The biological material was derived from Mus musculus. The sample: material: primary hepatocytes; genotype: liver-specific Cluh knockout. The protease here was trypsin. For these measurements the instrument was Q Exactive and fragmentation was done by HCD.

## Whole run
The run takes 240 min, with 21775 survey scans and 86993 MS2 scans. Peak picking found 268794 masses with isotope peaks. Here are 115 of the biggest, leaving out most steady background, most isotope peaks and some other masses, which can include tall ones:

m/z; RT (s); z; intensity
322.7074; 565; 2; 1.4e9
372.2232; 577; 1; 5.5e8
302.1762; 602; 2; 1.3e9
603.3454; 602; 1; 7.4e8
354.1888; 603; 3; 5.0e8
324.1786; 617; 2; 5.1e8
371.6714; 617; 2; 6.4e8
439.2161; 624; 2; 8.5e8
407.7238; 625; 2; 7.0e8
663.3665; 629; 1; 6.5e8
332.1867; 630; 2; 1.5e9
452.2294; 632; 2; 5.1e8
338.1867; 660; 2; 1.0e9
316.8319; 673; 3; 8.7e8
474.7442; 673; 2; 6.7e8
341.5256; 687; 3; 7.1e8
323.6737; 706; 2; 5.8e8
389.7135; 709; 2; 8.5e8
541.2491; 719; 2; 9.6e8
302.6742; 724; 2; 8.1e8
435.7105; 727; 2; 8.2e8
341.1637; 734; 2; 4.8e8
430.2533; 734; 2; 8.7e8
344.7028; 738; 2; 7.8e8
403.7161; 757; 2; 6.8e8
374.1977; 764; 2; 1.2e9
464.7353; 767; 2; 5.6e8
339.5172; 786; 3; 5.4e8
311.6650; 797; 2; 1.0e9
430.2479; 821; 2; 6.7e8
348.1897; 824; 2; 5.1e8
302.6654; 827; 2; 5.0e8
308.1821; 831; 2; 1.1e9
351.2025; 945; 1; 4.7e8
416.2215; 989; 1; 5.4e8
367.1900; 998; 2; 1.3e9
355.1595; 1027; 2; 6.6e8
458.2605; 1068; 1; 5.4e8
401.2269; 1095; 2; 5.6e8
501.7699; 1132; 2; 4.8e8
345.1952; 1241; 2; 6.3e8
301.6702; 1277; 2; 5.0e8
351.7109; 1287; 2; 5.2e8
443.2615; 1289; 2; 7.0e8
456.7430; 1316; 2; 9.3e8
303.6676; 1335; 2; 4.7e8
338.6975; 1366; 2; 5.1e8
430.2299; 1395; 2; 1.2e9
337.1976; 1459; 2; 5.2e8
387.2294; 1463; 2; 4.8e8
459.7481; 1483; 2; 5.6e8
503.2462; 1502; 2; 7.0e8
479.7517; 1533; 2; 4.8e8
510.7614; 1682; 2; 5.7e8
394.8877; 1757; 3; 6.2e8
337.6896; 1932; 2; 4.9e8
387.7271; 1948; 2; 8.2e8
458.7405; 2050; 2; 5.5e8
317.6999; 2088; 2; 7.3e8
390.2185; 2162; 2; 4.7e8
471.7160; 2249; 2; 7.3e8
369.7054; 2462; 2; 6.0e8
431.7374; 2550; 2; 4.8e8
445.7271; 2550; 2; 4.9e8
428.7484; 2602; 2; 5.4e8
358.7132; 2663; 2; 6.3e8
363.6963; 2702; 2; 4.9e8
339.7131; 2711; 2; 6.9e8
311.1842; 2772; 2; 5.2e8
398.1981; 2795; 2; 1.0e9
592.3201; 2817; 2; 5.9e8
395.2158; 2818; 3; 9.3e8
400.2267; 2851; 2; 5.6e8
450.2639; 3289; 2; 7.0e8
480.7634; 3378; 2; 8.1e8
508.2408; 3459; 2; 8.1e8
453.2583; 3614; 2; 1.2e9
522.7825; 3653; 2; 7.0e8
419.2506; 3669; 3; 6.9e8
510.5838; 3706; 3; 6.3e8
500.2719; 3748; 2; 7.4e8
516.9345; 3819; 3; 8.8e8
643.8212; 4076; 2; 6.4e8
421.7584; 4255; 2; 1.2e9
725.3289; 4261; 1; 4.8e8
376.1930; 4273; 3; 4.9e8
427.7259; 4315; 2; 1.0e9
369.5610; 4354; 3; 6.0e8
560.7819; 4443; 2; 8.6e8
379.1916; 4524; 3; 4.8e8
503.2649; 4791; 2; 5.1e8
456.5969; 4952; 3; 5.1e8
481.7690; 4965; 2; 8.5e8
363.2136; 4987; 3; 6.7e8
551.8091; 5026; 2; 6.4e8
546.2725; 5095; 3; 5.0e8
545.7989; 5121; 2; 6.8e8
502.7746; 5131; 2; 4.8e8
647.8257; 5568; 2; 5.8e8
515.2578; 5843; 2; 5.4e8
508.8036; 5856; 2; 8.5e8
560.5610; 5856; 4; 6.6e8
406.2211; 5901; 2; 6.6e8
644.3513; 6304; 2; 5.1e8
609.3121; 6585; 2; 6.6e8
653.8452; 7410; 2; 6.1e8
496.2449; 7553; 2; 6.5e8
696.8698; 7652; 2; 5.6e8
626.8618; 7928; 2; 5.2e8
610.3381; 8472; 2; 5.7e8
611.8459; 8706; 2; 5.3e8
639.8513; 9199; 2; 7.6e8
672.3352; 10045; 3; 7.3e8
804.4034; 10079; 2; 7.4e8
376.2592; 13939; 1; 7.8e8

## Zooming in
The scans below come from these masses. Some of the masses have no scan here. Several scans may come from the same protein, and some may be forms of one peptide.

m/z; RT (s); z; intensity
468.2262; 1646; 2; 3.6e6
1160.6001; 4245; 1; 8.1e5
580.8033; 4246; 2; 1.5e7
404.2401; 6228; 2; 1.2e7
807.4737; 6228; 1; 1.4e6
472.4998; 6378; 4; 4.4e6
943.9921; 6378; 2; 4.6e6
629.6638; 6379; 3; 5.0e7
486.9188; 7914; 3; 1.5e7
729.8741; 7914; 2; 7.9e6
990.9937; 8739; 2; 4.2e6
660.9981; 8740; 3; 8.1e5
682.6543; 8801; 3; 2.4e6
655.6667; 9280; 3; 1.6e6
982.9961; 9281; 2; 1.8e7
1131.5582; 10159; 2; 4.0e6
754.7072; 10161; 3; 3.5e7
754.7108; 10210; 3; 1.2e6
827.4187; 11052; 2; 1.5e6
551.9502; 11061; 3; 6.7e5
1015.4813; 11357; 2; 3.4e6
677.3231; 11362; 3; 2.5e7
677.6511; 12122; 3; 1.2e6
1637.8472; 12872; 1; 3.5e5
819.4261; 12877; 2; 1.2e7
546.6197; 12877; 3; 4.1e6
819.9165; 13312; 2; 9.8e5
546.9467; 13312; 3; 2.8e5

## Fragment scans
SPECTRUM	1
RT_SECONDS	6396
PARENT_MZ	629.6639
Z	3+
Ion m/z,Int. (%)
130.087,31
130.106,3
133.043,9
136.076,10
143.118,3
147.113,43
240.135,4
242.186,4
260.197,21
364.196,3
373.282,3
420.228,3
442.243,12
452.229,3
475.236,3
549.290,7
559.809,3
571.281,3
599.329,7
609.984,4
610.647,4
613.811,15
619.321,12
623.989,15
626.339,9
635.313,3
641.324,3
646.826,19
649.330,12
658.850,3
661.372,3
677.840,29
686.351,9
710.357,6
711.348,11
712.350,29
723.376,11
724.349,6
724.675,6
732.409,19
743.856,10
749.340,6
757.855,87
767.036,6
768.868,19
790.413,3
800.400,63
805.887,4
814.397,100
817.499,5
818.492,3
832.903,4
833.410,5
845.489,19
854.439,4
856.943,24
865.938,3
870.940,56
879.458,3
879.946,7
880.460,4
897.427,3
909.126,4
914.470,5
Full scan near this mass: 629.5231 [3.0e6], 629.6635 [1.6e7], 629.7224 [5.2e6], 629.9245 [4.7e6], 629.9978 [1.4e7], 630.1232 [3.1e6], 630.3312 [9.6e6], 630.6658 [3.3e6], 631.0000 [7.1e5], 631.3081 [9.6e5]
Interpreted peaks: 147.113: y1, 260.197: y2, 373.282: y3, 661.372: y6, 790.413: y7, 658.850: y11^2, 723.376: y12^2, 865.938: y15^2, 442.243: b4, 571.281: b5, 364.196: b6^2, 549.290: b9^2, 613.811: b10^2, 649.330: b11^2, 677.840: b12^2, 757.855: b13^2, 814.397: b14^2, 870.940: b15^2, 130.087: y1-NH3, 242.186: y2-H2O, 856.943: y15-H2O^2, 710.357: b6-NH3, 749.340: b13-NH3^2, 805.887: b14-NH3^2, 623.989: prec-NH3^3, 133.043: immonium C(cam)
Suggested sequence: RGVEERIQEEAGC(cam)LIK
How sure: 0.99
Protein: Cytochrome P450 2A12 (Cyp2a12, P56593)

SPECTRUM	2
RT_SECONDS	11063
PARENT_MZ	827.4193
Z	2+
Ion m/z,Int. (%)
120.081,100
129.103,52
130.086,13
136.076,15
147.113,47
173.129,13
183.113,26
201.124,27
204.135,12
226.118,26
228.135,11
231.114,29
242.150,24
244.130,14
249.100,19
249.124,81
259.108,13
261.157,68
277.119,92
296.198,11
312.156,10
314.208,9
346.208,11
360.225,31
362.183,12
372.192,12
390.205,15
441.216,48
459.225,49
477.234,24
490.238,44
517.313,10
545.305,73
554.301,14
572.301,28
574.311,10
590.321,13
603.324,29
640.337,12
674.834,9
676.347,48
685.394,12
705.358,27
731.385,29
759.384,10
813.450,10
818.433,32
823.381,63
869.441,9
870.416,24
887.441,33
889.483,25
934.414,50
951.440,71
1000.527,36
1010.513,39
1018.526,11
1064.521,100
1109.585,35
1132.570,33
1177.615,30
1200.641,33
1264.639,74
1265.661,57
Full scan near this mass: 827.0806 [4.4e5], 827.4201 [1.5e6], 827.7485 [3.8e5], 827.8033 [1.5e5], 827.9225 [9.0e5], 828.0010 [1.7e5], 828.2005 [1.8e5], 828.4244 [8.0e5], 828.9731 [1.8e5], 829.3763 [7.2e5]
Interpreted peaks: 147.113: y1, 261.157: y2, 360.225: y3, 545.305: y5, 676.347: y6, 823.381: y7, 951.440: y8, 1064.521: y9, 1177.615: y10, 1264.639: y11, 277.119: b2, 390.205: b3, 477.234: b4, 590.321: b5, 129.103: y1-H2O, 130.086: y1-NH3, 244.130: y2-NH3, 759.384: y7-CH4SO, 887.441: y8-CH4SO, 934.414: y8-NH3, 1000.527: y9-CH4SO, 1200.641: y11-CH4SO, 259.108: b2-H2O, 372.192: b3-H2O, 459.225: b4-H2O, 685.394: b6-H2O, 813.450: b7-H2O, 249.124: a2, 173.129: internal LS-CO, 183.113: internal LS-H2O, 201.124: internal LS, 228.135: internal QV, 242.150: internal LQ, 296.198: internal LSL-H2O, 314.208: internal LSL, 120.081: immonium F
Suggested sequence: EFLSLLQM(ox)MGQVNK
How sure: 0.95
Protein: Cytochrome P450 2A12 (Cyp2a12, P56593)

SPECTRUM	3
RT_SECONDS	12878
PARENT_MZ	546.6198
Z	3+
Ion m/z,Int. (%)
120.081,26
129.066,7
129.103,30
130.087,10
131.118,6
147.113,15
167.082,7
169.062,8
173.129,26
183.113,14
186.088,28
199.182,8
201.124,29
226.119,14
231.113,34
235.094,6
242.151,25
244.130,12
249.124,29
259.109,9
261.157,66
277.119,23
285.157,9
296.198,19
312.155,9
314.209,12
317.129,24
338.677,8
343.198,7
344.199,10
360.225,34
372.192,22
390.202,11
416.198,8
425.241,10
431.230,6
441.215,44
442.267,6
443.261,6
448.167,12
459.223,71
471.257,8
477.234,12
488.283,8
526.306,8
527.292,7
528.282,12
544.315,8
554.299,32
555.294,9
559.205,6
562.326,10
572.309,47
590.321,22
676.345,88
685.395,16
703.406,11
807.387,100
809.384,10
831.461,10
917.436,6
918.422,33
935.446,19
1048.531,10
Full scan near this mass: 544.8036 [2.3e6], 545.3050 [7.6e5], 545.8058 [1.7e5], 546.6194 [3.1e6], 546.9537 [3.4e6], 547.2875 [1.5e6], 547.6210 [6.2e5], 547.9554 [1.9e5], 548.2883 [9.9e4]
Compared with scan 2, this peptide measures about 15.99 Da lighter. Shared peaks include scan 2's b2, b3, b4, b5, y1, y2, y3 and y6. Shifted by that mass: that scan's y7 to 807.387, y8 to 935.446, y9 to 1048.531.
Interpreted peaks: 147.113: y1, 261.157: y2, 360.225: y3, 488.283: y4, 676.345: y6, 338.677: y6^2, 807.387: y7, 935.446: y8, 1048.531: y9, 277.119: b2, 390.202: b3, 477.234: b4, 590.321: b5, 703.406: b6, 831.461: b7, 129.103: y1-H2O, 130.087: y1-NH3, 244.130: y2-NH3, 343.198: y3-NH3, 471.257: y4-NH3, 528.282: y5-NH3, 918.422: y8-NH3, 259.109: b2-H2O, 372.192: b3-H2O, 459.223: b4-H2O, 572.309: b5-H2O, 685.395: b6-H2O, 249.124: a2, 562.326: a5, 173.129: internal LS-CO, 183.113: internal LS-H2O, 186.088: internal GQ, 201.124: internal LS, 242.151: internal LQ, 285.157: internal GQV, 296.198: internal LSL-H2O, 314.209: internal LSL, 317.129: internal MGQ, 416.198: internal MGQV, 442.267: internal SLLQ, 448.167: internal QMMG, 120.081: immonium F
Suggested sequence: EFLSLLQMMGQVNK
How sure: 0.99
Protein: Cytochrome P450 2A12 (Cyp2a12, P56593)

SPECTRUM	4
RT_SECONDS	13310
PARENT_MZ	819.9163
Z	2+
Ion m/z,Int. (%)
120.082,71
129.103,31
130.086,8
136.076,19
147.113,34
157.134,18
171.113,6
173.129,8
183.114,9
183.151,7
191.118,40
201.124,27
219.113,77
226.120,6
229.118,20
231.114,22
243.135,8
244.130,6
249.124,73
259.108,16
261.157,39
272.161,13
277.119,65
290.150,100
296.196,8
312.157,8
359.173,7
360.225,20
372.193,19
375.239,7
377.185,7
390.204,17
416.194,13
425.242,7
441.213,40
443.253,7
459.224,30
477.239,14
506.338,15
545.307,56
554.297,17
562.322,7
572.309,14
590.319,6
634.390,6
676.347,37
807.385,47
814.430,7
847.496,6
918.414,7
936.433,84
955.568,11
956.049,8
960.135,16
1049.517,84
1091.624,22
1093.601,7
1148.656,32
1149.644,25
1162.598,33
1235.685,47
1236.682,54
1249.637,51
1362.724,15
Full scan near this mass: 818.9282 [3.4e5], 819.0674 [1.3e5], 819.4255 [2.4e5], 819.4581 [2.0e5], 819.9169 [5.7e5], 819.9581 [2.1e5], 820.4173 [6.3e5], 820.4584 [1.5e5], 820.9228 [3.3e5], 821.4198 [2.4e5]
Relative to scan 3, the neutral mass is about 0.98 Da heavier. The peaks in common include scan 3's b3, b4, b5, y1, y2, y3, y6 and y7. Shifted by that mass: that scan's y8 to 936.433, y9 to 1049.517.
Interpreted peaks: 147.113: y1, 261.157: y2, 360.225: y3, 545.307: y5, 676.347: y6, 807.385: y7, 936.433: y8, 1049.517: y9, 1162.598: y10, 1249.637: y11, 1362.724: y12, 277.119: b2, 390.204: b3, 477.239: b4, 590.319: b5, 129.103: y1-H2O, 130.086: y1-NH3, 244.130: y2-NH3, 259.108: b2-H2O, 372.193: b3-H2O, 459.224: b4-H2O, 572.309: b5-H2O, 814.430: b7-H2O, 249.124: a2, 562.322: a5, 173.129: internal LS-CO, 183.114: internal LS-H2O, 201.124: internal LS, 243.135: internal LQ(deam), 443.253: internal SLLQ(deam), 120.082: immonium F
Suggested sequence: EFLSLLQ(deam)MMGQVNK
How sure: 0.99
Protein: Cytochrome P450 2A12 (Cyp2a12, P56593)

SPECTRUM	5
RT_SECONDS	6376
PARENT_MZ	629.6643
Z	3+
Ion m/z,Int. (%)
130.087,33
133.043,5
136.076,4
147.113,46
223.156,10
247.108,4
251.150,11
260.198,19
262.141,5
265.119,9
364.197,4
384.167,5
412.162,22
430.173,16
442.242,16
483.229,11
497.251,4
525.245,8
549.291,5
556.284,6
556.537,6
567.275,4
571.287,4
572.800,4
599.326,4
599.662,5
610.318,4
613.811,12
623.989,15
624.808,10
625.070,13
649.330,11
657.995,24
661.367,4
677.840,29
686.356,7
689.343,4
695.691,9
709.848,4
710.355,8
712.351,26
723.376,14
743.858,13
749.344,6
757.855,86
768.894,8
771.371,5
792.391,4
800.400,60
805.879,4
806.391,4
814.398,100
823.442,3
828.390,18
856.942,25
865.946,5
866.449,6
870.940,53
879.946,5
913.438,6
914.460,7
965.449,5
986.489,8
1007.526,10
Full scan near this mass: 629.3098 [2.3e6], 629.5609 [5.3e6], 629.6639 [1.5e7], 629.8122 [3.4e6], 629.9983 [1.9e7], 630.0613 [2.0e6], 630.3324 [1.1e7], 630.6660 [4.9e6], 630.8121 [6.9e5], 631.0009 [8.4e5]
Same precursor as scan 1 and at about the same time. Shared peaks include that scan's b13^2, b14^2, b15^2, y1, y2, y6, y12^2 and y15^2.
Interpreted peaks: 147.113: y1, 260.198: y2, 661.367: y6, 723.376: y12^2, 865.946: y15^2, 442.242: b4, 571.287: b5, 364.197: b6^2, 549.291: b9^2, 613.811: b10^2, 649.330: b11^2, 677.840: b12^2, 757.855: b13^2, 814.398: b14^2, 870.940: b15^2, 130.087: y1-NH3, 856.942: y15-H2O^2, 710.355: b6-NH3, 823.442: b7-NH3, 749.344: b13-NH3^2, 805.879: b14-NH3^2, 623.989: prec-NH3^3, 133.043: immonium C(cam), 866.449: y15^2 13C
Suggested sequence: RGVEERIQEEAGC(cam)LIK
How sure: 0.99
Protein: Cytochrome P450 2A12 (Cyp2a12, P56593)
Further peaks fit a co-eluting peptide: EYHLPVNREPNSLHGGFTGFDK, 4+, precursor 629.31. Ions: 262.141: y2, 430.173: b3, 567.275: y5, 771.371: y7, 828.390: y8, 965.449: y9

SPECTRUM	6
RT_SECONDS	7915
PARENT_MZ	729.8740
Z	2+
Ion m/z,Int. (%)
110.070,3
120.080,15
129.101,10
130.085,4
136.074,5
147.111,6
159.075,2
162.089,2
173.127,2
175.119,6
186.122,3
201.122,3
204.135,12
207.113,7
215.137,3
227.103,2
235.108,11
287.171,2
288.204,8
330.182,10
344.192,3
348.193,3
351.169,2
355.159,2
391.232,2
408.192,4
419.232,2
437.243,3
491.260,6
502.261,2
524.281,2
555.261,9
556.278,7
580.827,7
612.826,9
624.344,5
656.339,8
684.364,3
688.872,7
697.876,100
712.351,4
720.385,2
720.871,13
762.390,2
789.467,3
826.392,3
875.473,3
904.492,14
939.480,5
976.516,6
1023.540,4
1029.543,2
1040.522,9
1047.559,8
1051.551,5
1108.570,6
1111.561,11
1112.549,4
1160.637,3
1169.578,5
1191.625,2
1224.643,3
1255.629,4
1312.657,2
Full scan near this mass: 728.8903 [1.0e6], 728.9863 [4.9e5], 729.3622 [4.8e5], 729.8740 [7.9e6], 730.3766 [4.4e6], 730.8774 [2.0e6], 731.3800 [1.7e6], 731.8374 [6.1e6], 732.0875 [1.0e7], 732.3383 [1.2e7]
Interpreted peaks: 147.111: y1, 204.135: y2, 351.169: y3, 408.192: y4, 555.261: y5, 826.392: y7, 939.480: y8, 1040.522: y9, 1111.561: y10, 556.278: y10^2, 1224.643: y11, 612.826: y11^2, 656.339: y12^2, 235.108: b2, 348.193: b3, 419.232: b4, 789.467: b7, 904.492: b8, 1051.551: b9, 1108.570: b10, 1255.629: b11, 1312.657: b12, 130.085: y1-NH3, 287.171: y3-CH4SO, 344.192: y4-CH4SO, 491.260: y5-CH4SO, 762.390: y7-CH4SO, 875.473: y8-CH4SO, 1047.559: y10-CH4SO, 524.281: y10-CH4SO^2, 580.827: y11-CH4SO^2, 624.344: y12-CH4SO^2, 330.182: b3-H2O, 502.261: b5-H2O, 1191.625: b11-CH4SO, 207.113: a2, 391.232: a4, 697.876: prec-CH4SO^2, 720.871: prec-H2O^2, 120.080: immonium F
Suggested sequence: FSIATLRDFGM(ox)GK
How sure: 0.99
Protein: Cytochrome P450 2A12 (Cyp2a12, P56593)

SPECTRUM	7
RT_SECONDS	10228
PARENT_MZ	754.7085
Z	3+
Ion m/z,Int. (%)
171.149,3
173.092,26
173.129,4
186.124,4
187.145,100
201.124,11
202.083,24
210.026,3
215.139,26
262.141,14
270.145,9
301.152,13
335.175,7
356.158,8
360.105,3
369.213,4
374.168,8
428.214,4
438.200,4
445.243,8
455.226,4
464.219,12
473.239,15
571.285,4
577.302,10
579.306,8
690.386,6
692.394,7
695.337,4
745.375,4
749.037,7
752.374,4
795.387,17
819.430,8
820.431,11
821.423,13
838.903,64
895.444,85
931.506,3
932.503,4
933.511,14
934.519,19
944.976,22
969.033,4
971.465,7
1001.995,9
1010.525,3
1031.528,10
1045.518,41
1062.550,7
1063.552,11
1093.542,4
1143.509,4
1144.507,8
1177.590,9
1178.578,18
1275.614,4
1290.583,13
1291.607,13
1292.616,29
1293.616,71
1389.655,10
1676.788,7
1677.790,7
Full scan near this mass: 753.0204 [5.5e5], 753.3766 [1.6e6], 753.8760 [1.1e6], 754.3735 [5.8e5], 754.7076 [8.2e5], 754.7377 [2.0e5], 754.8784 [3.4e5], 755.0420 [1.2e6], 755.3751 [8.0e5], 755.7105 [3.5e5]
Interpreted peaks: 262.141: y2, 971.465: y7, 1143.509: y9, 1290.583: y10, 1389.655: y11, 695.337: y11^2, 795.387: y13^2, 1676.788: y14, 838.903: y14^2, 895.444: y15^2, 944.976: y16^2, 1001.995: y17^2, 1045.518: y18^2, 173.092: b2, 374.168: b4, 473.239: b5, 356.158: b4-H2O, 455.226: b5-H2O, 445.243: a5, 749.037: prec-NH3^3, 301.152: internal SNV, 1677.790: y14 13C
Suggested sequence: TASNVISSIVFGDRFNYEDK
How sure: 0.99
Protein: Cytochrome P450 2A12 (Cyp2a12, P56593)

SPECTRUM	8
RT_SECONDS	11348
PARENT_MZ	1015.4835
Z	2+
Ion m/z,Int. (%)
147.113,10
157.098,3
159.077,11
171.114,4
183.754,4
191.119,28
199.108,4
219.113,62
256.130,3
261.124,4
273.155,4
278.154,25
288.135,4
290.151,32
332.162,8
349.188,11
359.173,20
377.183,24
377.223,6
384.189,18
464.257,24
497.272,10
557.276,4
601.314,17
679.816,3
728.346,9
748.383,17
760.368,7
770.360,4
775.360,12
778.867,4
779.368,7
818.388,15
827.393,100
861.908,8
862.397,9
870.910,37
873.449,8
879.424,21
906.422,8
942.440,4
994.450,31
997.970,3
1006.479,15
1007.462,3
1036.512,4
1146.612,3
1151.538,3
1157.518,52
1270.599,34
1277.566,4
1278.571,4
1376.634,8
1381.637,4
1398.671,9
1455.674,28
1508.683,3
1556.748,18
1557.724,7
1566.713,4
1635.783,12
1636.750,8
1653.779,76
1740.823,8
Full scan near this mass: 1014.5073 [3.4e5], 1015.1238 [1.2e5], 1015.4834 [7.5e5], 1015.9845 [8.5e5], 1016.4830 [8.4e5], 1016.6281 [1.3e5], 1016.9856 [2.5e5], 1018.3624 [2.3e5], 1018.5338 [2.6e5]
Interpreted peaks: 147.113: y1, 278.154: y2, 377.223: y3, 464.257: y4, 601.314: y5, 748.383: y6, 879.424: y7, 994.450: y8, 1157.518: y9, 1270.599: y10, 1455.674: y12, 728.346: y12^2, 778.867: y13^2, 1653.779: y14, 827.393: y14^2, 1740.823: y15, 870.910: y15^2, 906.422: y16^2, 219.113: b2, 290.151: b3, 377.183: b4, 760.368: b8, 873.449: b9, 1036.512: b10, 1151.538: b11, 1566.713: b14, 261.124: y2-NH3, 862.397: y7-NH3, 1381.637: y11-NH3, 770.360: y13-NH3^2, 1635.783: y14-H2O, 1636.750: y14-NH3, 818.388: y14-H2O^2, 861.908: y15-H2O^2, 359.173: b4-H2O, 557.276: b6-H2O, 191.119: a2, 349.188: a4, 1006.479: prec-H2O^2, 159.077: internal AS, 171.114: internal PT-CO, 199.108: internal PT, 256.130: internal ASP, 384.189: internal PTGQ, 497.272: internal PTGQL
Suggested sequence: FAASPTGQLYDMFHSVMK
How sure: 0.99
Protein: Cytochrome P450 2A12 (Cyp2a12, P56593)

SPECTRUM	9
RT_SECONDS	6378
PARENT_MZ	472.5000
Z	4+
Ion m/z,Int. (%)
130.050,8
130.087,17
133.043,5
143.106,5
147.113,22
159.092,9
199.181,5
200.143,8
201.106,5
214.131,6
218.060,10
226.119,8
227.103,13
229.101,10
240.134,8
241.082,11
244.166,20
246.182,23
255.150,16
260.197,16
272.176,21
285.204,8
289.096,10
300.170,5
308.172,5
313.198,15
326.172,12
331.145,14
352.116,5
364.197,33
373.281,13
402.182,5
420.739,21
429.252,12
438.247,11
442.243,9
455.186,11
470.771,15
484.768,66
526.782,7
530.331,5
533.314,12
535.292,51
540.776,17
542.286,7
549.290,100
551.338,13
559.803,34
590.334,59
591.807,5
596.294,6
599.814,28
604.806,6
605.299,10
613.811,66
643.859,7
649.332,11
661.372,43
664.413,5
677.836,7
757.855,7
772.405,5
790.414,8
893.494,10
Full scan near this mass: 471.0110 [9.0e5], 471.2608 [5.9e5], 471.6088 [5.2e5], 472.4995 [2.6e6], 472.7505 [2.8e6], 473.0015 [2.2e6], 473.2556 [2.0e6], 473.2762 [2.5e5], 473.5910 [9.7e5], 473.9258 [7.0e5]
Same neutral mass as scan 5, in a different charge state and at about the same time. Recurring here: that scan's b9^2, b10^2, b11^2, b12^2, b13^2, y1, y2 and y6.
Interpreted peaks: 147.113: y1, 260.197: y2, 373.281: y3, 533.314: y4, 590.334: y5, 661.372: y6, 790.414: y7, 214.131: b2, 313.198: b3, 442.243: b4, 364.197: b6^2, 420.739: b7^2, 484.768: b8^2, 549.290: b9^2, 613.811: b10^2, 649.332: b11^2, 677.836: b12^2, 757.855: b13^2, 130.087: y1-NH3, 772.405: y7-H2O, 540.776: b9-NH3^2, 604.806: b10-H2O^2, 605.299: b10-NH3^2, 285.204: a3, 218.060: internal GC(cam), 289.096: internal AGC(cam), 331.145: internal GC(cam)L, 402.182: internal AGC(cam)L, 133.043: immonium C(cam)
Suggested sequence: RGVEERIQEEAGC(cam)LIK
How sure: 0.99
Protein: Cytochrome P450 2A12 (Cyp2a12, P56593)

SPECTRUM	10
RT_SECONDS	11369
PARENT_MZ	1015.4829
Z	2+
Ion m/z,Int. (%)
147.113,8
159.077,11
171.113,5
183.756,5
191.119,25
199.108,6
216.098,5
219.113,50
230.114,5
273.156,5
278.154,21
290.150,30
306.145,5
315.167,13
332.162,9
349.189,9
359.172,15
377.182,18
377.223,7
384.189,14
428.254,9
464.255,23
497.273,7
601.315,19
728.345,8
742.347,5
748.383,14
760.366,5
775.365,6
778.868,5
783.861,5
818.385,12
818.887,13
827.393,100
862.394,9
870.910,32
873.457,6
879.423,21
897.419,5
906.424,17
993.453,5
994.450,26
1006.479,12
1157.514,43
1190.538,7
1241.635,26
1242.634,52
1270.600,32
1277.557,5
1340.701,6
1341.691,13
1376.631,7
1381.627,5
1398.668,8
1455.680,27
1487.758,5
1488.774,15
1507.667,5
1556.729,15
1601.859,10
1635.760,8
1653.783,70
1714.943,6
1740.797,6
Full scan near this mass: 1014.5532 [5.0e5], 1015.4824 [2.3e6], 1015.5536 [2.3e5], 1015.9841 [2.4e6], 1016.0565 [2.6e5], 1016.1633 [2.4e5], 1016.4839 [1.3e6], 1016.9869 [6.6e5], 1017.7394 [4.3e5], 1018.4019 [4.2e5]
The same precursor as scan 8 and at about the same time. Shared peaks include scan 8's y10, y12, y12^2, y13^2, y14, y14^2, y15^2 and y16^2.
Interpreted peaks: 147.113: y1, 278.154: y2, 377.223: y3, 464.255: y4, 601.315: y5, 748.383: y6, 879.423: y7, 994.450: y8, 1157.514: y9, 1270.600: y10, 1398.668: y11, 1455.680: y12, 728.345: y12^2, 1556.729: y13, 778.868: y13^2, 1653.783: y14, 827.393: y14^2, 870.910: y15^2, 906.424: y16^2, 219.113: b2, 290.150: b3, 377.182: b4, 760.366: b8, 873.457: b9, 783.861: b14^2, 862.394: y7-NH3, 1381.627: y11-NH3, 1635.760: y14-H2O, 818.385: y14-H2O^2, 818.887: y14-NH3^2, 897.419: y16-H2O^2, 359.172: b4-H2O, 742.347: b8-H2O, 191.119: a2, 349.189: a4, 1006.479: prec-H2O^2, 159.077: internal AS, 171.113: internal PT-CO, 199.108: internal PT, 230.114: internal AAS, 384.189: internal PTGQ, 497.273: internal PTGQL
Suggested sequence: FAASPTGQLYDMFHSVMK
How sure: 0.99
Protein: Cytochrome P450 2A12 (Cyp2a12, P56593)
Further peaks fit a co-eluting peptide: NTVILFVPQQEAWVVER, 2+, precursor 1014.55. Ions: 216.098: b2, 315.167: b3, 428.254: b4, 1241.635: y10, 1340.701: y11

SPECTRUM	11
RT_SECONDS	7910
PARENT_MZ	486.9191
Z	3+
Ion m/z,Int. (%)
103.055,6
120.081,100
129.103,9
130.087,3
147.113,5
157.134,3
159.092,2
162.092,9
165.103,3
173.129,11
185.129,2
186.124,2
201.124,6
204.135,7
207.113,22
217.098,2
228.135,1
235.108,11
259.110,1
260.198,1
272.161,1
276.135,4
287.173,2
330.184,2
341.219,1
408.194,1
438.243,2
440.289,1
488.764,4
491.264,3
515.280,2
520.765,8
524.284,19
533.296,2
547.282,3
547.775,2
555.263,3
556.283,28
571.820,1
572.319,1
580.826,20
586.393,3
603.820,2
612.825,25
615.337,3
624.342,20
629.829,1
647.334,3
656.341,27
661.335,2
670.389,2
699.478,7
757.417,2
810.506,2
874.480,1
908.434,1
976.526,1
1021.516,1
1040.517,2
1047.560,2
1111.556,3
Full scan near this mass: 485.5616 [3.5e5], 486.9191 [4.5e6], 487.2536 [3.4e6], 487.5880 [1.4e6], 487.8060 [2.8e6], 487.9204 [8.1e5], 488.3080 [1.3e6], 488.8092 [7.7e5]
Same neutral mass as scan 6, at another charge and at about the same time. Shared peaks include scan 6's y2, y4, y5, y9, y10, y10^2, y11^2 and y12^2.
Interpreted peaks: 147.113: y1, 204.135: y2, 408.194: y4, 555.263: y5, 1040.517: y9, 520.765: y9^2, 1111.556: y10, 556.283: y10^2, 612.825: y11^2, 656.341: y12^2, 235.108: b2, 129.103: y1-H2O, 130.087: y1-NH3, 186.124: y2-H2O, 287.173: y3-CH4SO, 491.264: y5-CH4SO, 976.526: y9-CH4SO, 488.764: y9-CH4SO^2, 1047.560: y10-CH4SO, 524.284: y10-CH4SO^2, 547.282: y10-H2O^2, 547.775: y10-NH3^2, 580.826: y11-CH4SO^2, 603.820: y11-H2O^2, 624.342: y12-CH4SO^2, 647.334: y12-H2O^2, 217.098: b2-H2O, 330.184: b3-H2O, 207.113: a2, 157.134: internal IA-CO, 173.129: internal SI-CO, 185.129: internal IA, 201.124: internal SI, 272.161: internal SIA, 120.081: immonium F
Suggested sequence: FSIATLRDFGM(ox)GK
How sure: 0.99
Protein: Cytochrome P450 2A12 (Cyp2a12, P56593)

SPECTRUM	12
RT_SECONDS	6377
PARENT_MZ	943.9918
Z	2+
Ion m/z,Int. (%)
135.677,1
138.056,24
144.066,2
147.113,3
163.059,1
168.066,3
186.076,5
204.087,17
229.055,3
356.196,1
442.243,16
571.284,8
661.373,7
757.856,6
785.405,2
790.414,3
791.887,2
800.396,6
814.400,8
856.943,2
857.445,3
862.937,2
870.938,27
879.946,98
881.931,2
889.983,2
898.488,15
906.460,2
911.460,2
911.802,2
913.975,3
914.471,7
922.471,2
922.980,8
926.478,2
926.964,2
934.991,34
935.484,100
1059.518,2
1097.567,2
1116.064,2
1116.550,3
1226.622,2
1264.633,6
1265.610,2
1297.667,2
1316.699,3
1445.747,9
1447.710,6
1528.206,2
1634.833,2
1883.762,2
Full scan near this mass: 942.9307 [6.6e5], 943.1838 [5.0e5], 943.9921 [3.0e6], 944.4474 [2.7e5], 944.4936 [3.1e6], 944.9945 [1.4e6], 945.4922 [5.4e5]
Same neutral mass as scan 1, at another charge and at about the same time. The peaks in common include that scan's b4, b5, b13^2, b14^2, b15^2, y1, y6 and y7.
Interpreted peaks: 147.113: y1, 661.373: y6, 790.414: y7, 1316.699: y11, 1445.747: y12, 442.243: b4, 571.284: b5, 1097.567: b9, 1226.622: b10, 1297.667: b11, 757.856: b13^2, 814.400: b14^2, 870.938: b15^2, 856.943: y15-H2O^2, 934.991: prec-H2O^2, 935.484: prec-NH3^2, 857.445: y15-H2O^2 13C
Suggested sequence: RGVEERIQEEAGC(cam)LIK
How sure: 0.99
Protein: Cytochrome P450 2A12 (Cyp2a12, P56593)

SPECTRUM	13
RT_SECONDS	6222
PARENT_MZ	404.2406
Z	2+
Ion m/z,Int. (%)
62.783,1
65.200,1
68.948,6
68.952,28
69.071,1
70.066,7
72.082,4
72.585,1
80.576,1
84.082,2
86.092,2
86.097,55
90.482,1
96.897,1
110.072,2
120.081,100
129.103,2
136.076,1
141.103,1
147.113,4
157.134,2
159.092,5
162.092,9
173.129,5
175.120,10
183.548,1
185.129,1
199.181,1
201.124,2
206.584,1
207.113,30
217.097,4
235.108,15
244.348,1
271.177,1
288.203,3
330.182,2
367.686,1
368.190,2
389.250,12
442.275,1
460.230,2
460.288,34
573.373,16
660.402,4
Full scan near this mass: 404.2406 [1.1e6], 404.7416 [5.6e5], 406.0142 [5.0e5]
Compared with scan 6, this peptide measures about 651.27 Da lighter. The peaks in common include scan 6's b2. Shifted by that mass: scan 6's y7 to 175.120 (y1 here), y9 to 389.250 (y3 here), y10 to 460.288 (y4 here), y11 to 573.373 (y5 here).
Interpreted peaks: 175.120: y1, 288.203: y2, 389.250: y3, 460.288: y4, 573.373: y5, 660.402: y6, 235.108: b2, 271.177: y2-NH3, 442.275: y4-H2O, 217.097: b2-H2O, 330.182: b3-H2O, 207.113: a2, 157.134: internal IA-CO, 173.129: internal SI-CO, 185.129: internal IA, 201.124: internal SI, 86.097: immonium L/I, 120.081: immonium F
Suggested sequence: FSIATLR
How sure: 0.99
Protein: Cytochrome P450 2A12 (Cyp2a12, P56593) (or a close relative)

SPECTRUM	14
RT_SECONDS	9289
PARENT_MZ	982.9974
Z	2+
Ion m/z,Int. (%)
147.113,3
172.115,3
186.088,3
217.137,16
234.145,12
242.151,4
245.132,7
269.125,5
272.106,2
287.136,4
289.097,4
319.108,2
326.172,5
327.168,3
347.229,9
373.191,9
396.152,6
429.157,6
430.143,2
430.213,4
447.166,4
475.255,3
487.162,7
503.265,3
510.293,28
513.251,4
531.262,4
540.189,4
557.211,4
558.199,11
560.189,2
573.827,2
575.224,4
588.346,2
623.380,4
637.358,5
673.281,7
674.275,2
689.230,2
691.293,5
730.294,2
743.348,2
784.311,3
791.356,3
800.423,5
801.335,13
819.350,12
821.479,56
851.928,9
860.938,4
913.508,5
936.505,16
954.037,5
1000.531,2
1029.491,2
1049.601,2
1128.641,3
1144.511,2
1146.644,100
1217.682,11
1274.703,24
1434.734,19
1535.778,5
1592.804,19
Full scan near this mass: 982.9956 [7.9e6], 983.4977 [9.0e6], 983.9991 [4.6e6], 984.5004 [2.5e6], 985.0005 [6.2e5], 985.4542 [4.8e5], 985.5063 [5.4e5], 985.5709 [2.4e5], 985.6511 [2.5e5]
Interpreted peaks: 147.113: y1, 234.145: y2, 347.229: y3, 510.293: y4, 623.380: y5, 821.479: y7, 936.505: y8, 1049.601: y9, 1146.644: y10, 573.827: y10^2, 1217.682: y11, 1274.703: y12, 1434.734: y13, 1535.778: y14, 1592.804: y15, 860.938: y16^2, 245.132: b2, 373.191: b3, 430.213: b4, 531.262: b5, 691.293: b6, 819.350: b8, 1029.491: b10, 1144.511: b11, 1128.641: y10-H2O, 851.928: y16-H2O^2, 513.251: b5-H2O, 673.281: b6-H2O, 801.335: b8-H2O, 217.137: a2, 503.265: a5, 791.356: a8, 186.088: internal QG, 242.151: internal LQ, 269.125: internal QGT-H2O, 287.136: internal QGT, 289.097: internal C(cam)GA, 319.108: internal GTC(cam), 326.172: internal PID, 447.166: internal QGTC(cam), 475.255: internal PTIY, 637.358: internal PIDPTI
Suggested sequence: MLQGTC(cam)GAPIDPTIYLSK
How sure: 0.99
Protein: Cytochrome P450 2A12 (Cyp2a12, P56593)

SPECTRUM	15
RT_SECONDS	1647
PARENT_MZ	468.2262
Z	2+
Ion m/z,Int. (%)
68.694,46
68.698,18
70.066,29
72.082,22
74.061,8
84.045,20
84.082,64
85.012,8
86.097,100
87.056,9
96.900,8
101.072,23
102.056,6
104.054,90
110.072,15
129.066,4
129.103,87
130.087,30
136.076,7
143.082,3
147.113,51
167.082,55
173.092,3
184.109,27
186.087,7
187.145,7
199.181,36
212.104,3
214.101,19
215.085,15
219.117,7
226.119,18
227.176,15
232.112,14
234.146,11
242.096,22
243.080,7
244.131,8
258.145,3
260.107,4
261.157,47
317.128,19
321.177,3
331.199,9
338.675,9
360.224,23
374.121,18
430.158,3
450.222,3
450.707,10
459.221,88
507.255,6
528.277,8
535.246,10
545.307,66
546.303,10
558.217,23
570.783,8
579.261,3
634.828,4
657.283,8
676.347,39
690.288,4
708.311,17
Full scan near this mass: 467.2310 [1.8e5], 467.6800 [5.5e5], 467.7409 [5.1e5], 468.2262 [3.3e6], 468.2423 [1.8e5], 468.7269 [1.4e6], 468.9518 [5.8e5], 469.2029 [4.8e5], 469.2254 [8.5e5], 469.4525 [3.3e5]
Against scan 3, the neutral mass is about 702.40 Da lighter. Recurring here: scan 3's y1, y2, y3, y6 and y6^2.
Interpreted peaks: 147.113: y1, 261.157: y2, 360.224: y3, 545.307: y5, 676.347: y6, 338.675: y6^2, 260.107: b2, 129.103: y1-H2O, 130.087: y1-NH3, 244.131: y2-NH3, 528.277: y5-NH3, 242.096: b2-H2O, 243.080: b2-NH3, 374.121: b3-NH3, 430.158: b4-H2O, 558.217: b5-H2O, 657.283: b6-H2O, 101.072: a1, 232.112: a2, 459.221: prec-H2O^2, 186.087: internal GQ, 317.128: internal MGQ, 72.082: immonium V, 84.045: immonium Q-NH3, 84.082: immonium K-NH3, 87.056: immonium N, 104.054: immonium M
Suggested sequence: QMMGQVNK
How sure: 0.99
Protein: Cytochrome P450 2A12 (Cyp2a12, P56593)

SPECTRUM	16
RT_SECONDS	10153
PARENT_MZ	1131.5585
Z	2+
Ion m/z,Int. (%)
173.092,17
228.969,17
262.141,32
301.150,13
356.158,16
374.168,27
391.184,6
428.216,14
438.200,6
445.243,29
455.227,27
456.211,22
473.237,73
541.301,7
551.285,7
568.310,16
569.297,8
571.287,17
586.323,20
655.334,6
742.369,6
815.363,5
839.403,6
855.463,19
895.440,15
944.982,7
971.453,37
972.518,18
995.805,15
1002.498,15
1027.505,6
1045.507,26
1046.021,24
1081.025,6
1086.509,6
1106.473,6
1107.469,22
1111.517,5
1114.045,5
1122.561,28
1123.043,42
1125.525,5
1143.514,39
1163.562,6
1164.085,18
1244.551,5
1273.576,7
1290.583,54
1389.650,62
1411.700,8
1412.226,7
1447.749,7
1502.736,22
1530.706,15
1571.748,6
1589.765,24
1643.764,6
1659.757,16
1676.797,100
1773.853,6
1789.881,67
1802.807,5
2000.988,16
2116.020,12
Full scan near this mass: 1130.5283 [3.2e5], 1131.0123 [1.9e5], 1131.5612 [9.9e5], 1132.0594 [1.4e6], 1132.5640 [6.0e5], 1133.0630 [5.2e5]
Same neutral mass as scan 7, in a different charge state. Shared peaks include scan 7's y7, y9, y10, y11, y14, y15^2, y16^2 and y18^2.
Interpreted peaks: 262.141: y2, 391.184: y3, 815.363: y6, 971.453: y7, 1143.514: y9, 1290.583: y10, 1389.650: y11, 1502.736: y12, 1589.765: y13, 1676.797: y14, 1789.881: y15, 895.440: y15^2, 944.982: y16^2, 1045.507: y18^2, 1081.025: y19^2, 173.092: b2, 374.168: b4, 473.237: b5, 586.323: b6, 1447.749: b14, 2000.988: b18, 2116.020: b19, 1571.748: y13-H2O, 1659.757: y14-NH3, 356.158: b4-H2O, 455.227: b5-H2O, 456.211: b5-NH3, 568.310: b6-H2O, 569.297: b6-NH3, 655.334: b7-H2O, 742.369: b8-H2O, 855.463: b9-H2O, 445.243: a5, 1122.561: prec-H2O^2, 1123.043: prec-NH3^2, 301.150: internal SNV
Suggested sequence: TASNVISSIVFGDRFNYEDK
How sure: 0.99
Protein: Cytochrome P450 2A12 (Cyp2a12, P56593)

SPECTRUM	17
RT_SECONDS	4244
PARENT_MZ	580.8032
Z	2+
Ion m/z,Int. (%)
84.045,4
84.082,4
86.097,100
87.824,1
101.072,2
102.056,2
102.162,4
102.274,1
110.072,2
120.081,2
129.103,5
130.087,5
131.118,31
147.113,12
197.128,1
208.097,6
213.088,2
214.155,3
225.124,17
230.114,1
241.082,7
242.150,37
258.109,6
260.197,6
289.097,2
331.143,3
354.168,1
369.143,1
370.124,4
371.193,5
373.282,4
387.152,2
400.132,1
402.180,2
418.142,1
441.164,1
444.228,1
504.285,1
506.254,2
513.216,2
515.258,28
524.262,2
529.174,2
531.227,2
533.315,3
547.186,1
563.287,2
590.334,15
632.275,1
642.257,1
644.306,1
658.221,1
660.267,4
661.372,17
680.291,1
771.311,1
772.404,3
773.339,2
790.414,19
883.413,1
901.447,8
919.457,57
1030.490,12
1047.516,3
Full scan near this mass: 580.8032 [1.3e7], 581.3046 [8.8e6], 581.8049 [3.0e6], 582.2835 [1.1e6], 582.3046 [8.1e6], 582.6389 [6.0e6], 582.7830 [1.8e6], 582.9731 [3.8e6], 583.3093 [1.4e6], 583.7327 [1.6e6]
Relative to scan 12, the neutral mass is about 726.38 Da lighter. Shared peaks include that scan's y1, y6 and y7. Moved by the same mass: that scan's b9 to 371.193 (b3 here), y11 to 590.334 (y5 here).
Interpreted peaks: 147.113: y1, 260.197: y2, 373.282: y3, 533.315: y4, 590.334: y5, 661.372: y6, 790.414: y7, 919.457: y8, 1047.516: y9, 524.262: y9^2, 242.150: b2, 371.193: b3, 129.103: y1-H2O, 130.087: y1-NH3, 772.404: y7-H2O, 901.447: y8-H2O, 1030.490: y9-NH3, 515.258: y9-H2O^2, 225.124: b2-NH3, 354.168: b3-NH3, 214.155: a2, 230.114: internal QE-CO, 258.109: internal QE, 289.097: internal AGC(cam), 331.143: internal GC(cam)L, 369.143: internal QEE-H2O, 387.152: internal QEE, 402.180: internal AGC(cam)L, 418.142: internal EAGC(cam), 444.228: internal GC(cam)LI, 84.045: immonium E-H2O, 84.082: immonium K-NH3, 86.097: immonium L/I, 101.072: immonium Q, 102.056: immonium E
Suggested sequence: IQEEAGC(cam)LIK
How sure: 0.99
Protein: Cytochrome P450 2A12 (Cyp2a12, P56593)

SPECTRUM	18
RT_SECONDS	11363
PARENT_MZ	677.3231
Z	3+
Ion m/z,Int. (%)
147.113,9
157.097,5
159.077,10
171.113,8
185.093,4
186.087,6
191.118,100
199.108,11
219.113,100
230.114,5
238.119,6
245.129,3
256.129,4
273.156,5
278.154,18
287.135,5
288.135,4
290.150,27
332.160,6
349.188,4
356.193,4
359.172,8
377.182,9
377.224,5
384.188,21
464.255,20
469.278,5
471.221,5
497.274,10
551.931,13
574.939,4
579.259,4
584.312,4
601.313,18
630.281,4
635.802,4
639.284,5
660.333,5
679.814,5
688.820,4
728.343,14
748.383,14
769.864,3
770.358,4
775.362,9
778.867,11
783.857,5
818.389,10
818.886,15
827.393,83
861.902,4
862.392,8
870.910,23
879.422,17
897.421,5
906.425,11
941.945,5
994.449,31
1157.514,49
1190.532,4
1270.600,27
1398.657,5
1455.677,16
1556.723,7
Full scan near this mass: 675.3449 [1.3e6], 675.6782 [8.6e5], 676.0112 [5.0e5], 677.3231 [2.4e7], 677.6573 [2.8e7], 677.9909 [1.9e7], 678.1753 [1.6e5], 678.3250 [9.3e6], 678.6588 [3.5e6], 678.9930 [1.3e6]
Same neutral mass as scan 10, at another charge and at about the same time. The peaks in common include that scan's y11, y12, y12^2, y13, y13^2, y14^2, y15^2 and y16^2.
Interpreted peaks: 147.113: y1, 278.154: y2, 377.224: y3, 464.255: y4, 601.313: y5, 748.383: y6, 879.422: y7, 994.449: y8, 1157.514: y9, 579.259: y9^2, 1270.600: y10, 635.802: y10^2, 1398.657: y11, 1455.677: y12, 728.343: y12^2, 1556.723: y13, 778.867: y13^2, 827.393: y14^2, 870.910: y15^2, 906.425: y16^2, 941.945: y17^2, 219.113: b2, 290.150: b3, 377.182: b4, 783.857: b14^2, 862.392: y7-NH3, 769.864: y13-H2O^2, 770.358: y13-NH3^2, 818.389: y14-H2O^2, 818.886: y14-NH3^2, 861.902: y15-H2O^2, 897.421: y16-H2O^2, 359.172: b4-H2O, 191.118: a2, 349.188: a4, 157.097: internal SP-CO, 159.077: internal AS, 171.113: internal PT-CO, 185.093: internal SP, 186.087: internal GQ, 199.108: internal PT, 230.114: internal AAS, 238.119: internal ASP-H2O, 256.129: internal ASP, 287.135: internal TGQ, 384.188: internal PTGQ, 497.274: internal PTGQL, 660.333: internal PTGQLY
Suggested sequence: FAASPTGQLYDMFHSVMK
How sure: 0.99
Protein: Cytochrome P450 2A12 (Cyp2a12, P56593)

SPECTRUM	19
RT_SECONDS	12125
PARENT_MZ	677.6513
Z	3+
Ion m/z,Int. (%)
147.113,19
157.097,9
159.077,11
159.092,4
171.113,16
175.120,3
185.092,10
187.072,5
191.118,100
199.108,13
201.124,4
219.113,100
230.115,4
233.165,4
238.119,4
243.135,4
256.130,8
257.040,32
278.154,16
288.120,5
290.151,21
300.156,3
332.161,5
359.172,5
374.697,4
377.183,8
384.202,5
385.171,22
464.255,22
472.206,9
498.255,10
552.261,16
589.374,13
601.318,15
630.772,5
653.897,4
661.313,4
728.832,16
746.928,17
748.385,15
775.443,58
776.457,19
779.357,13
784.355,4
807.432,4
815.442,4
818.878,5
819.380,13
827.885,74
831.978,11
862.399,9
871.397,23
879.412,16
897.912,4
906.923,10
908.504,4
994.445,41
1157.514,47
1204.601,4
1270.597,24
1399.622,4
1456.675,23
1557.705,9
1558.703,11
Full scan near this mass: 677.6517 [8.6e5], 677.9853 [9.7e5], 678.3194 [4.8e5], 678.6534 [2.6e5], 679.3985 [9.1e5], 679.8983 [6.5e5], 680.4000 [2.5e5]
Compared with scan 8, this peptide measures about 0.98 Da heavier. The peaks in common include that scan's y2, y4, y5, y6, y7, y8, y9 and y10. Shifted by that mass, divided by the ion's charge: that scan's y12 to 1456.675, y12^2 to 728.832, y13^2 to 779.357, y14^2 to 827.885, y15^2 to 871.397.
Interpreted peaks: 147.113: y1, 278.154: y2, 464.255: y4, 601.318: y5, 748.385: y6, 374.697: y6^2, 879.412: y7, 994.445: y8, 1157.514: y9, 1270.597: y10, 1399.622: y11, 1456.675: y12, 728.832: y12^2, 1557.705: y13, 779.357: y13^2, 827.885: y14^2, 871.397: y15^2, 906.923: y16^2, 219.113: b2, 290.151: b3, 377.183: b4, 784.355: b14^2, 862.399: y7-NH3, 818.878: y14-H2O^2, 819.380: y14-NH3^2, 897.912: y16-H2O^2, 359.172: b4-H2O, 191.118: a2, 157.097: internal SP-CO, 159.077: internal AS, 171.113: internal PT-CO, 185.092: internal SP, 187.072: internal GQ(deam), 199.108: internal PT, 230.115: internal AAS, 238.119: internal ASP-H2O, 243.135: internal Q(deam)L, 256.130: internal ASP, 288.120: internal TGQ(deam), 300.156: internal GQ(deam)L, 385.171: internal PTGQ(deam), 498.255: internal PTGQ(deam)L, 1558.703: y13 13C
Suggested sequence: FAASPTGQ(deam)LYDMFHSVMK
How sure: 0.98
Protein: Cytochrome P450 2A12 (Cyp2a12, P56593)

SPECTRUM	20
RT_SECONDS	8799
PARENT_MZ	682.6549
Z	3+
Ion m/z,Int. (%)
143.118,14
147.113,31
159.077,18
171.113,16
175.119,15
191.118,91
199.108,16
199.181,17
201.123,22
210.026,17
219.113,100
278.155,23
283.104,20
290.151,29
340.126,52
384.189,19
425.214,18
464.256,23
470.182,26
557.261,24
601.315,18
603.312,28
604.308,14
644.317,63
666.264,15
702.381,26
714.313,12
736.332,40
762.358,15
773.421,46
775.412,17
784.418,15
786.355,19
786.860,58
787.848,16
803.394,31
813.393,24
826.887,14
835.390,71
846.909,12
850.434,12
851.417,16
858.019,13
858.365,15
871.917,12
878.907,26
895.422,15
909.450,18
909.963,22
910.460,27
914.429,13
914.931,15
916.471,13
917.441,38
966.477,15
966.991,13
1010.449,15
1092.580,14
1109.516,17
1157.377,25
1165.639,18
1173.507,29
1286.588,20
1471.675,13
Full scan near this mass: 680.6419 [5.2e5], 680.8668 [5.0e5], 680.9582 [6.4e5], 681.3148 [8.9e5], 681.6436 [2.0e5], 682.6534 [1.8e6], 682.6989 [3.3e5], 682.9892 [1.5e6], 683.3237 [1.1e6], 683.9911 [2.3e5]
Against scan 8, the neutral mass is about 15.99 Da heavier. The peaks in common include scan 8's b2, b3, y1, y2, y4 and y5. Shifted by that mass: that scan's y7 to 895.422, y8 to 1010.449, y9 to 1173.507, y10 to 1286.588, y12 to 1471.675.
Interpreted peaks: 147.113: y1, 278.155: y2, 464.256: y4, 601.315: y5, 895.422: y7, 1010.449: y8, 1173.507: y9, 1286.588: y10, 1471.675: y12, 736.332: y12^2, 786.860: y13^2, 835.390: y14^2, 878.907: y15^2, 914.429: y16^2, 219.113: b2, 290.151: b3, 1109.516: y9-CH4SO, 803.394: y14-CH4SO^2, 826.887: y14-NH3^2, 846.909: y15-CH4SO^2, 191.118: a2, 159.077: internal AS, 171.113: internal PT-CO, 199.108: internal PT, 384.189: internal PTGQ, 914.931: y16^2 13C
Suggested sequence: FAASPTGQLYDM(ox)FHSVMK
How sure: 0.99
Protein: Cytochrome P450 2A12 (Cyp2a12, P56593)

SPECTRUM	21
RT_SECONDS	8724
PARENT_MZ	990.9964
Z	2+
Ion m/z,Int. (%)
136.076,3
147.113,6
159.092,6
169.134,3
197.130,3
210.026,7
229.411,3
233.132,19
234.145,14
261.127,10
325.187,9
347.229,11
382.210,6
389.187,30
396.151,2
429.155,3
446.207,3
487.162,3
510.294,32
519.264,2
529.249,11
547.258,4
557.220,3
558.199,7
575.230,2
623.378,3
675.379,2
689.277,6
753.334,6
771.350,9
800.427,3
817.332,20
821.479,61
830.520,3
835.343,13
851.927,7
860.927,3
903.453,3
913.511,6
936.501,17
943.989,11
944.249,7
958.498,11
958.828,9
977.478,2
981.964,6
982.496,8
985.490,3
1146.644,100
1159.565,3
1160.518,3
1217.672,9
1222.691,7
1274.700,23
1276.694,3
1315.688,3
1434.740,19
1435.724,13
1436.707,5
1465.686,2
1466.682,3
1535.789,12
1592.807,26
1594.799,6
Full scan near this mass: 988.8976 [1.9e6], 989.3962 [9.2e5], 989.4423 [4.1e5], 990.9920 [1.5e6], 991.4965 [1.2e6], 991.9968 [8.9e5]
Relative to scan 14, the neutral mass is about 16.00 Da heavier. Shared peaks include scan 14's y8, y10, y11, y12, y13, y14, y15 and y16^2. Moved by the same mass: scan 14's b2 to 261.127, b3 to 389.187, b4 to 446.207, b5 to 547.258, b8 to 835.343.
Interpreted peaks: 147.113: y1, 234.145: y2, 347.229: y3, 510.294: y4, 623.378: y5, 821.479: y7, 936.501: y8, 1146.644: y10, 1217.672: y11, 1274.700: y12, 1434.740: y13, 1535.789: y14, 1592.807: y15, 860.927: y16^2, 261.127: b2, 389.187: b3, 446.207: b4, 547.258: b5, 835.343: b8, 1160.518: b11, 851.927: y16-H2O^2, 197.130: b2-CH4SO, 325.187: b3-CH4SO, 382.210: b4-CH4SO, 529.249: b5-H2O, 689.277: b6-H2O, 771.350: b8-CH4SO, 817.332: b8-H2O, 233.132: a2, 519.264: a5, 982.496: prec-NH3^2, 136.076: immonium Y
Suggested sequence: M(ox)LQGTC(cam)GAPIDPTIYLSK
How sure: 0.99
Protein: Cytochrome P450 2A12 (Cyp2a12, P56593)

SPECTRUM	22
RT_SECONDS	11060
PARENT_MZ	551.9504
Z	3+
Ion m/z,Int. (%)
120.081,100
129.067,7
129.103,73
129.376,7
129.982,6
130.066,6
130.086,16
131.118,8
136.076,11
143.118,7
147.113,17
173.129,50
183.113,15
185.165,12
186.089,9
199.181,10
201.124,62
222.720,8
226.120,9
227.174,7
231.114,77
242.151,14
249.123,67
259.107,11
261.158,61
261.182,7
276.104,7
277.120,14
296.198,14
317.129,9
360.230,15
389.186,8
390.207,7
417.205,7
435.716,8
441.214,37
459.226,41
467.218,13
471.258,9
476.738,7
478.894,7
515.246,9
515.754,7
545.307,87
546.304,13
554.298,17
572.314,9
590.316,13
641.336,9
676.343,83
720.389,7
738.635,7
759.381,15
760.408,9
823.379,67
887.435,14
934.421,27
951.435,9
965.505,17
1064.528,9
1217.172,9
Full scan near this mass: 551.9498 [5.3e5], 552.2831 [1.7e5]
The same neutral mass as scan 2, at another charge and at about the same time. The peaks in common include scan 2's y1, y2, y3, y5, y6, y7, y8 and y9.
Interpreted peaks: 147.113: y1, 261.158: y2, 360.230: y3, 545.307: y5, 676.343: y6, 823.379: y7, 951.435: y8, 1064.528: y9, 277.120: b2, 390.207: b3, 590.316: b5, 129.103: y1-H2O, 130.086: y1-NH3, 471.258: y4-NH3, 759.381: y7-CH4SO, 934.421: y8-NH3, 259.107: b2-H2O, 459.226: b4-H2O, 572.314: b5-H2O, 249.123: a2, 173.129: internal LS-CO, 183.113: internal LS-H2O, 186.089: internal GQ, 201.124: internal LS, 242.151: internal LQ, 276.104: internal QM(ox), 317.129: internal MGQ, 389.186: internal LQM(ox), 120.081: immonium F
Suggested sequence: EFLSLLQM(ox)MGQVNK
How sure: 0.98
Protein: Cytochrome P450 2A12 (Cyp2a12, P56593)

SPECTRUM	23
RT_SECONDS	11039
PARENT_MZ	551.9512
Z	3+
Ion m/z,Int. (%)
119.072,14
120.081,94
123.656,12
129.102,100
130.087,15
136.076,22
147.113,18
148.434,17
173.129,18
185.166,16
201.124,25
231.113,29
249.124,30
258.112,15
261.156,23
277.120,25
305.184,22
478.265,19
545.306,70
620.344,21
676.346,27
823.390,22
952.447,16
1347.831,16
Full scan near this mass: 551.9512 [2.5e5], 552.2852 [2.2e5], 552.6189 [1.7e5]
The same precursor as scan 22 and at about the same time. Shared peaks include that scan's b2, y1, y2, y5, y6 and y7.
Interpreted peaks: 147.113: y1, 261.156: y2, 545.306: y5, 676.346: y6, 823.390: y7, 277.120: b2, 129.102: y1-H2O, 130.087: y1-NH3, 249.124: a2, 173.129: internal LS-CO, 201.124: internal LS, 120.081: immonium F
Suggested sequence: EFLSLLQM(ox)MGQVNK
How sure: 0.85
Protein: Cytochrome P450 2A12 (Cyp2a12, P56593)

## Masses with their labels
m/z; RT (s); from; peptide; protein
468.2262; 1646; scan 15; QMMGQVNK; Cyp2a12
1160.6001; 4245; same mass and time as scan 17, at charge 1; IQEEAGC(cam)LIK; Cyp2a12
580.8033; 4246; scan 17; IQEEAGC(cam)LIK; Cyp2a12
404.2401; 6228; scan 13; FSIATLR; Cyp2a12 (or a close relative)
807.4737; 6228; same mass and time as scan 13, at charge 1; FSIATLR; Cyp2a12 (or a close relative)
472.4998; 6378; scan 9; RGVEERIQEEAGC(cam)LIK; Cyp2a12
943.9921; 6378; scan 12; RGVEERIQEEAGC(cam)LIK; Cyp2a12
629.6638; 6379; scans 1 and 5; RGVEERIQEEAGC(cam)LIK; Cyp2a12
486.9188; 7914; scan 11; FSIATLRDFGM(ox)GK; Cyp2a12
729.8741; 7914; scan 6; FSIATLRDFGM(ox)GK; Cyp2a12
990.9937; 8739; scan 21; M(ox)LQGTC(cam)GAPIDPTIYLSK; Cyp2a12
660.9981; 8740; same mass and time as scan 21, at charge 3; M(ox)LQGTC(cam)GAPIDPTIYLSK; Cyp2a12
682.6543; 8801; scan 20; FAASPTGQLYDM(ox)FHSVMK; Cyp2a12
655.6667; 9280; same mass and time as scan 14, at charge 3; MLQGTC(cam)GAPIDPTIYLSK; Cyp2a12
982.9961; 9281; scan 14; MLQGTC(cam)GAPIDPTIYLSK; Cyp2a12
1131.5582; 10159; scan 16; TASNVISSIVFGDRFNYEDK; Cyp2a12
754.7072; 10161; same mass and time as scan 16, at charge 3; TASNVISSIVFGDRFNYEDK; Cyp2a12
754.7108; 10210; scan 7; TASNVISSIVFGDRFNYEDK; Cyp2a12
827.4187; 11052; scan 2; EFLSLLQM(ox)MGQVNK; Cyp2a12
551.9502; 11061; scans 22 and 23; EFLSLLQM(ox)MGQVNK; Cyp2a12
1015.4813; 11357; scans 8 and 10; FAASPTGQLYDMFHSVMK; Cyp2a12
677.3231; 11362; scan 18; FAASPTGQLYDMFHSVMK; Cyp2a12
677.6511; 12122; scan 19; FAASPTGQ(deam)LYDMFHSVMK; Cyp2a12
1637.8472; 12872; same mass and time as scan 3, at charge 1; EFLSLLQMMGQVNK; Cyp2a12
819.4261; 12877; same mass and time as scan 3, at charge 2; EFLSLLQMMGQVNK; Cyp2a12
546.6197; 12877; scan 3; EFLSLLQMMGQVNK; Cyp2a12
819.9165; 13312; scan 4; EFLSLLQ(deam)MMGQVNK; Cyp2a12
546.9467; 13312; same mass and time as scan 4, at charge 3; EFLSLLQ(deam)MMGQVNK; Cyp2a12

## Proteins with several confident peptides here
- Scans 1, 2, 3, 4, 5, 6, 7, 8, 9, 10, 11, 12, 13, 14, 15, 16, 17, 18, 19, 20, 21, 22 and 23: 9 peptides of Cytochrome P450 2A12 (Cyp2a12, P56593). These scans cover residues 129-227 of its 492 residues. 1 of the peptides could also come from a close relative.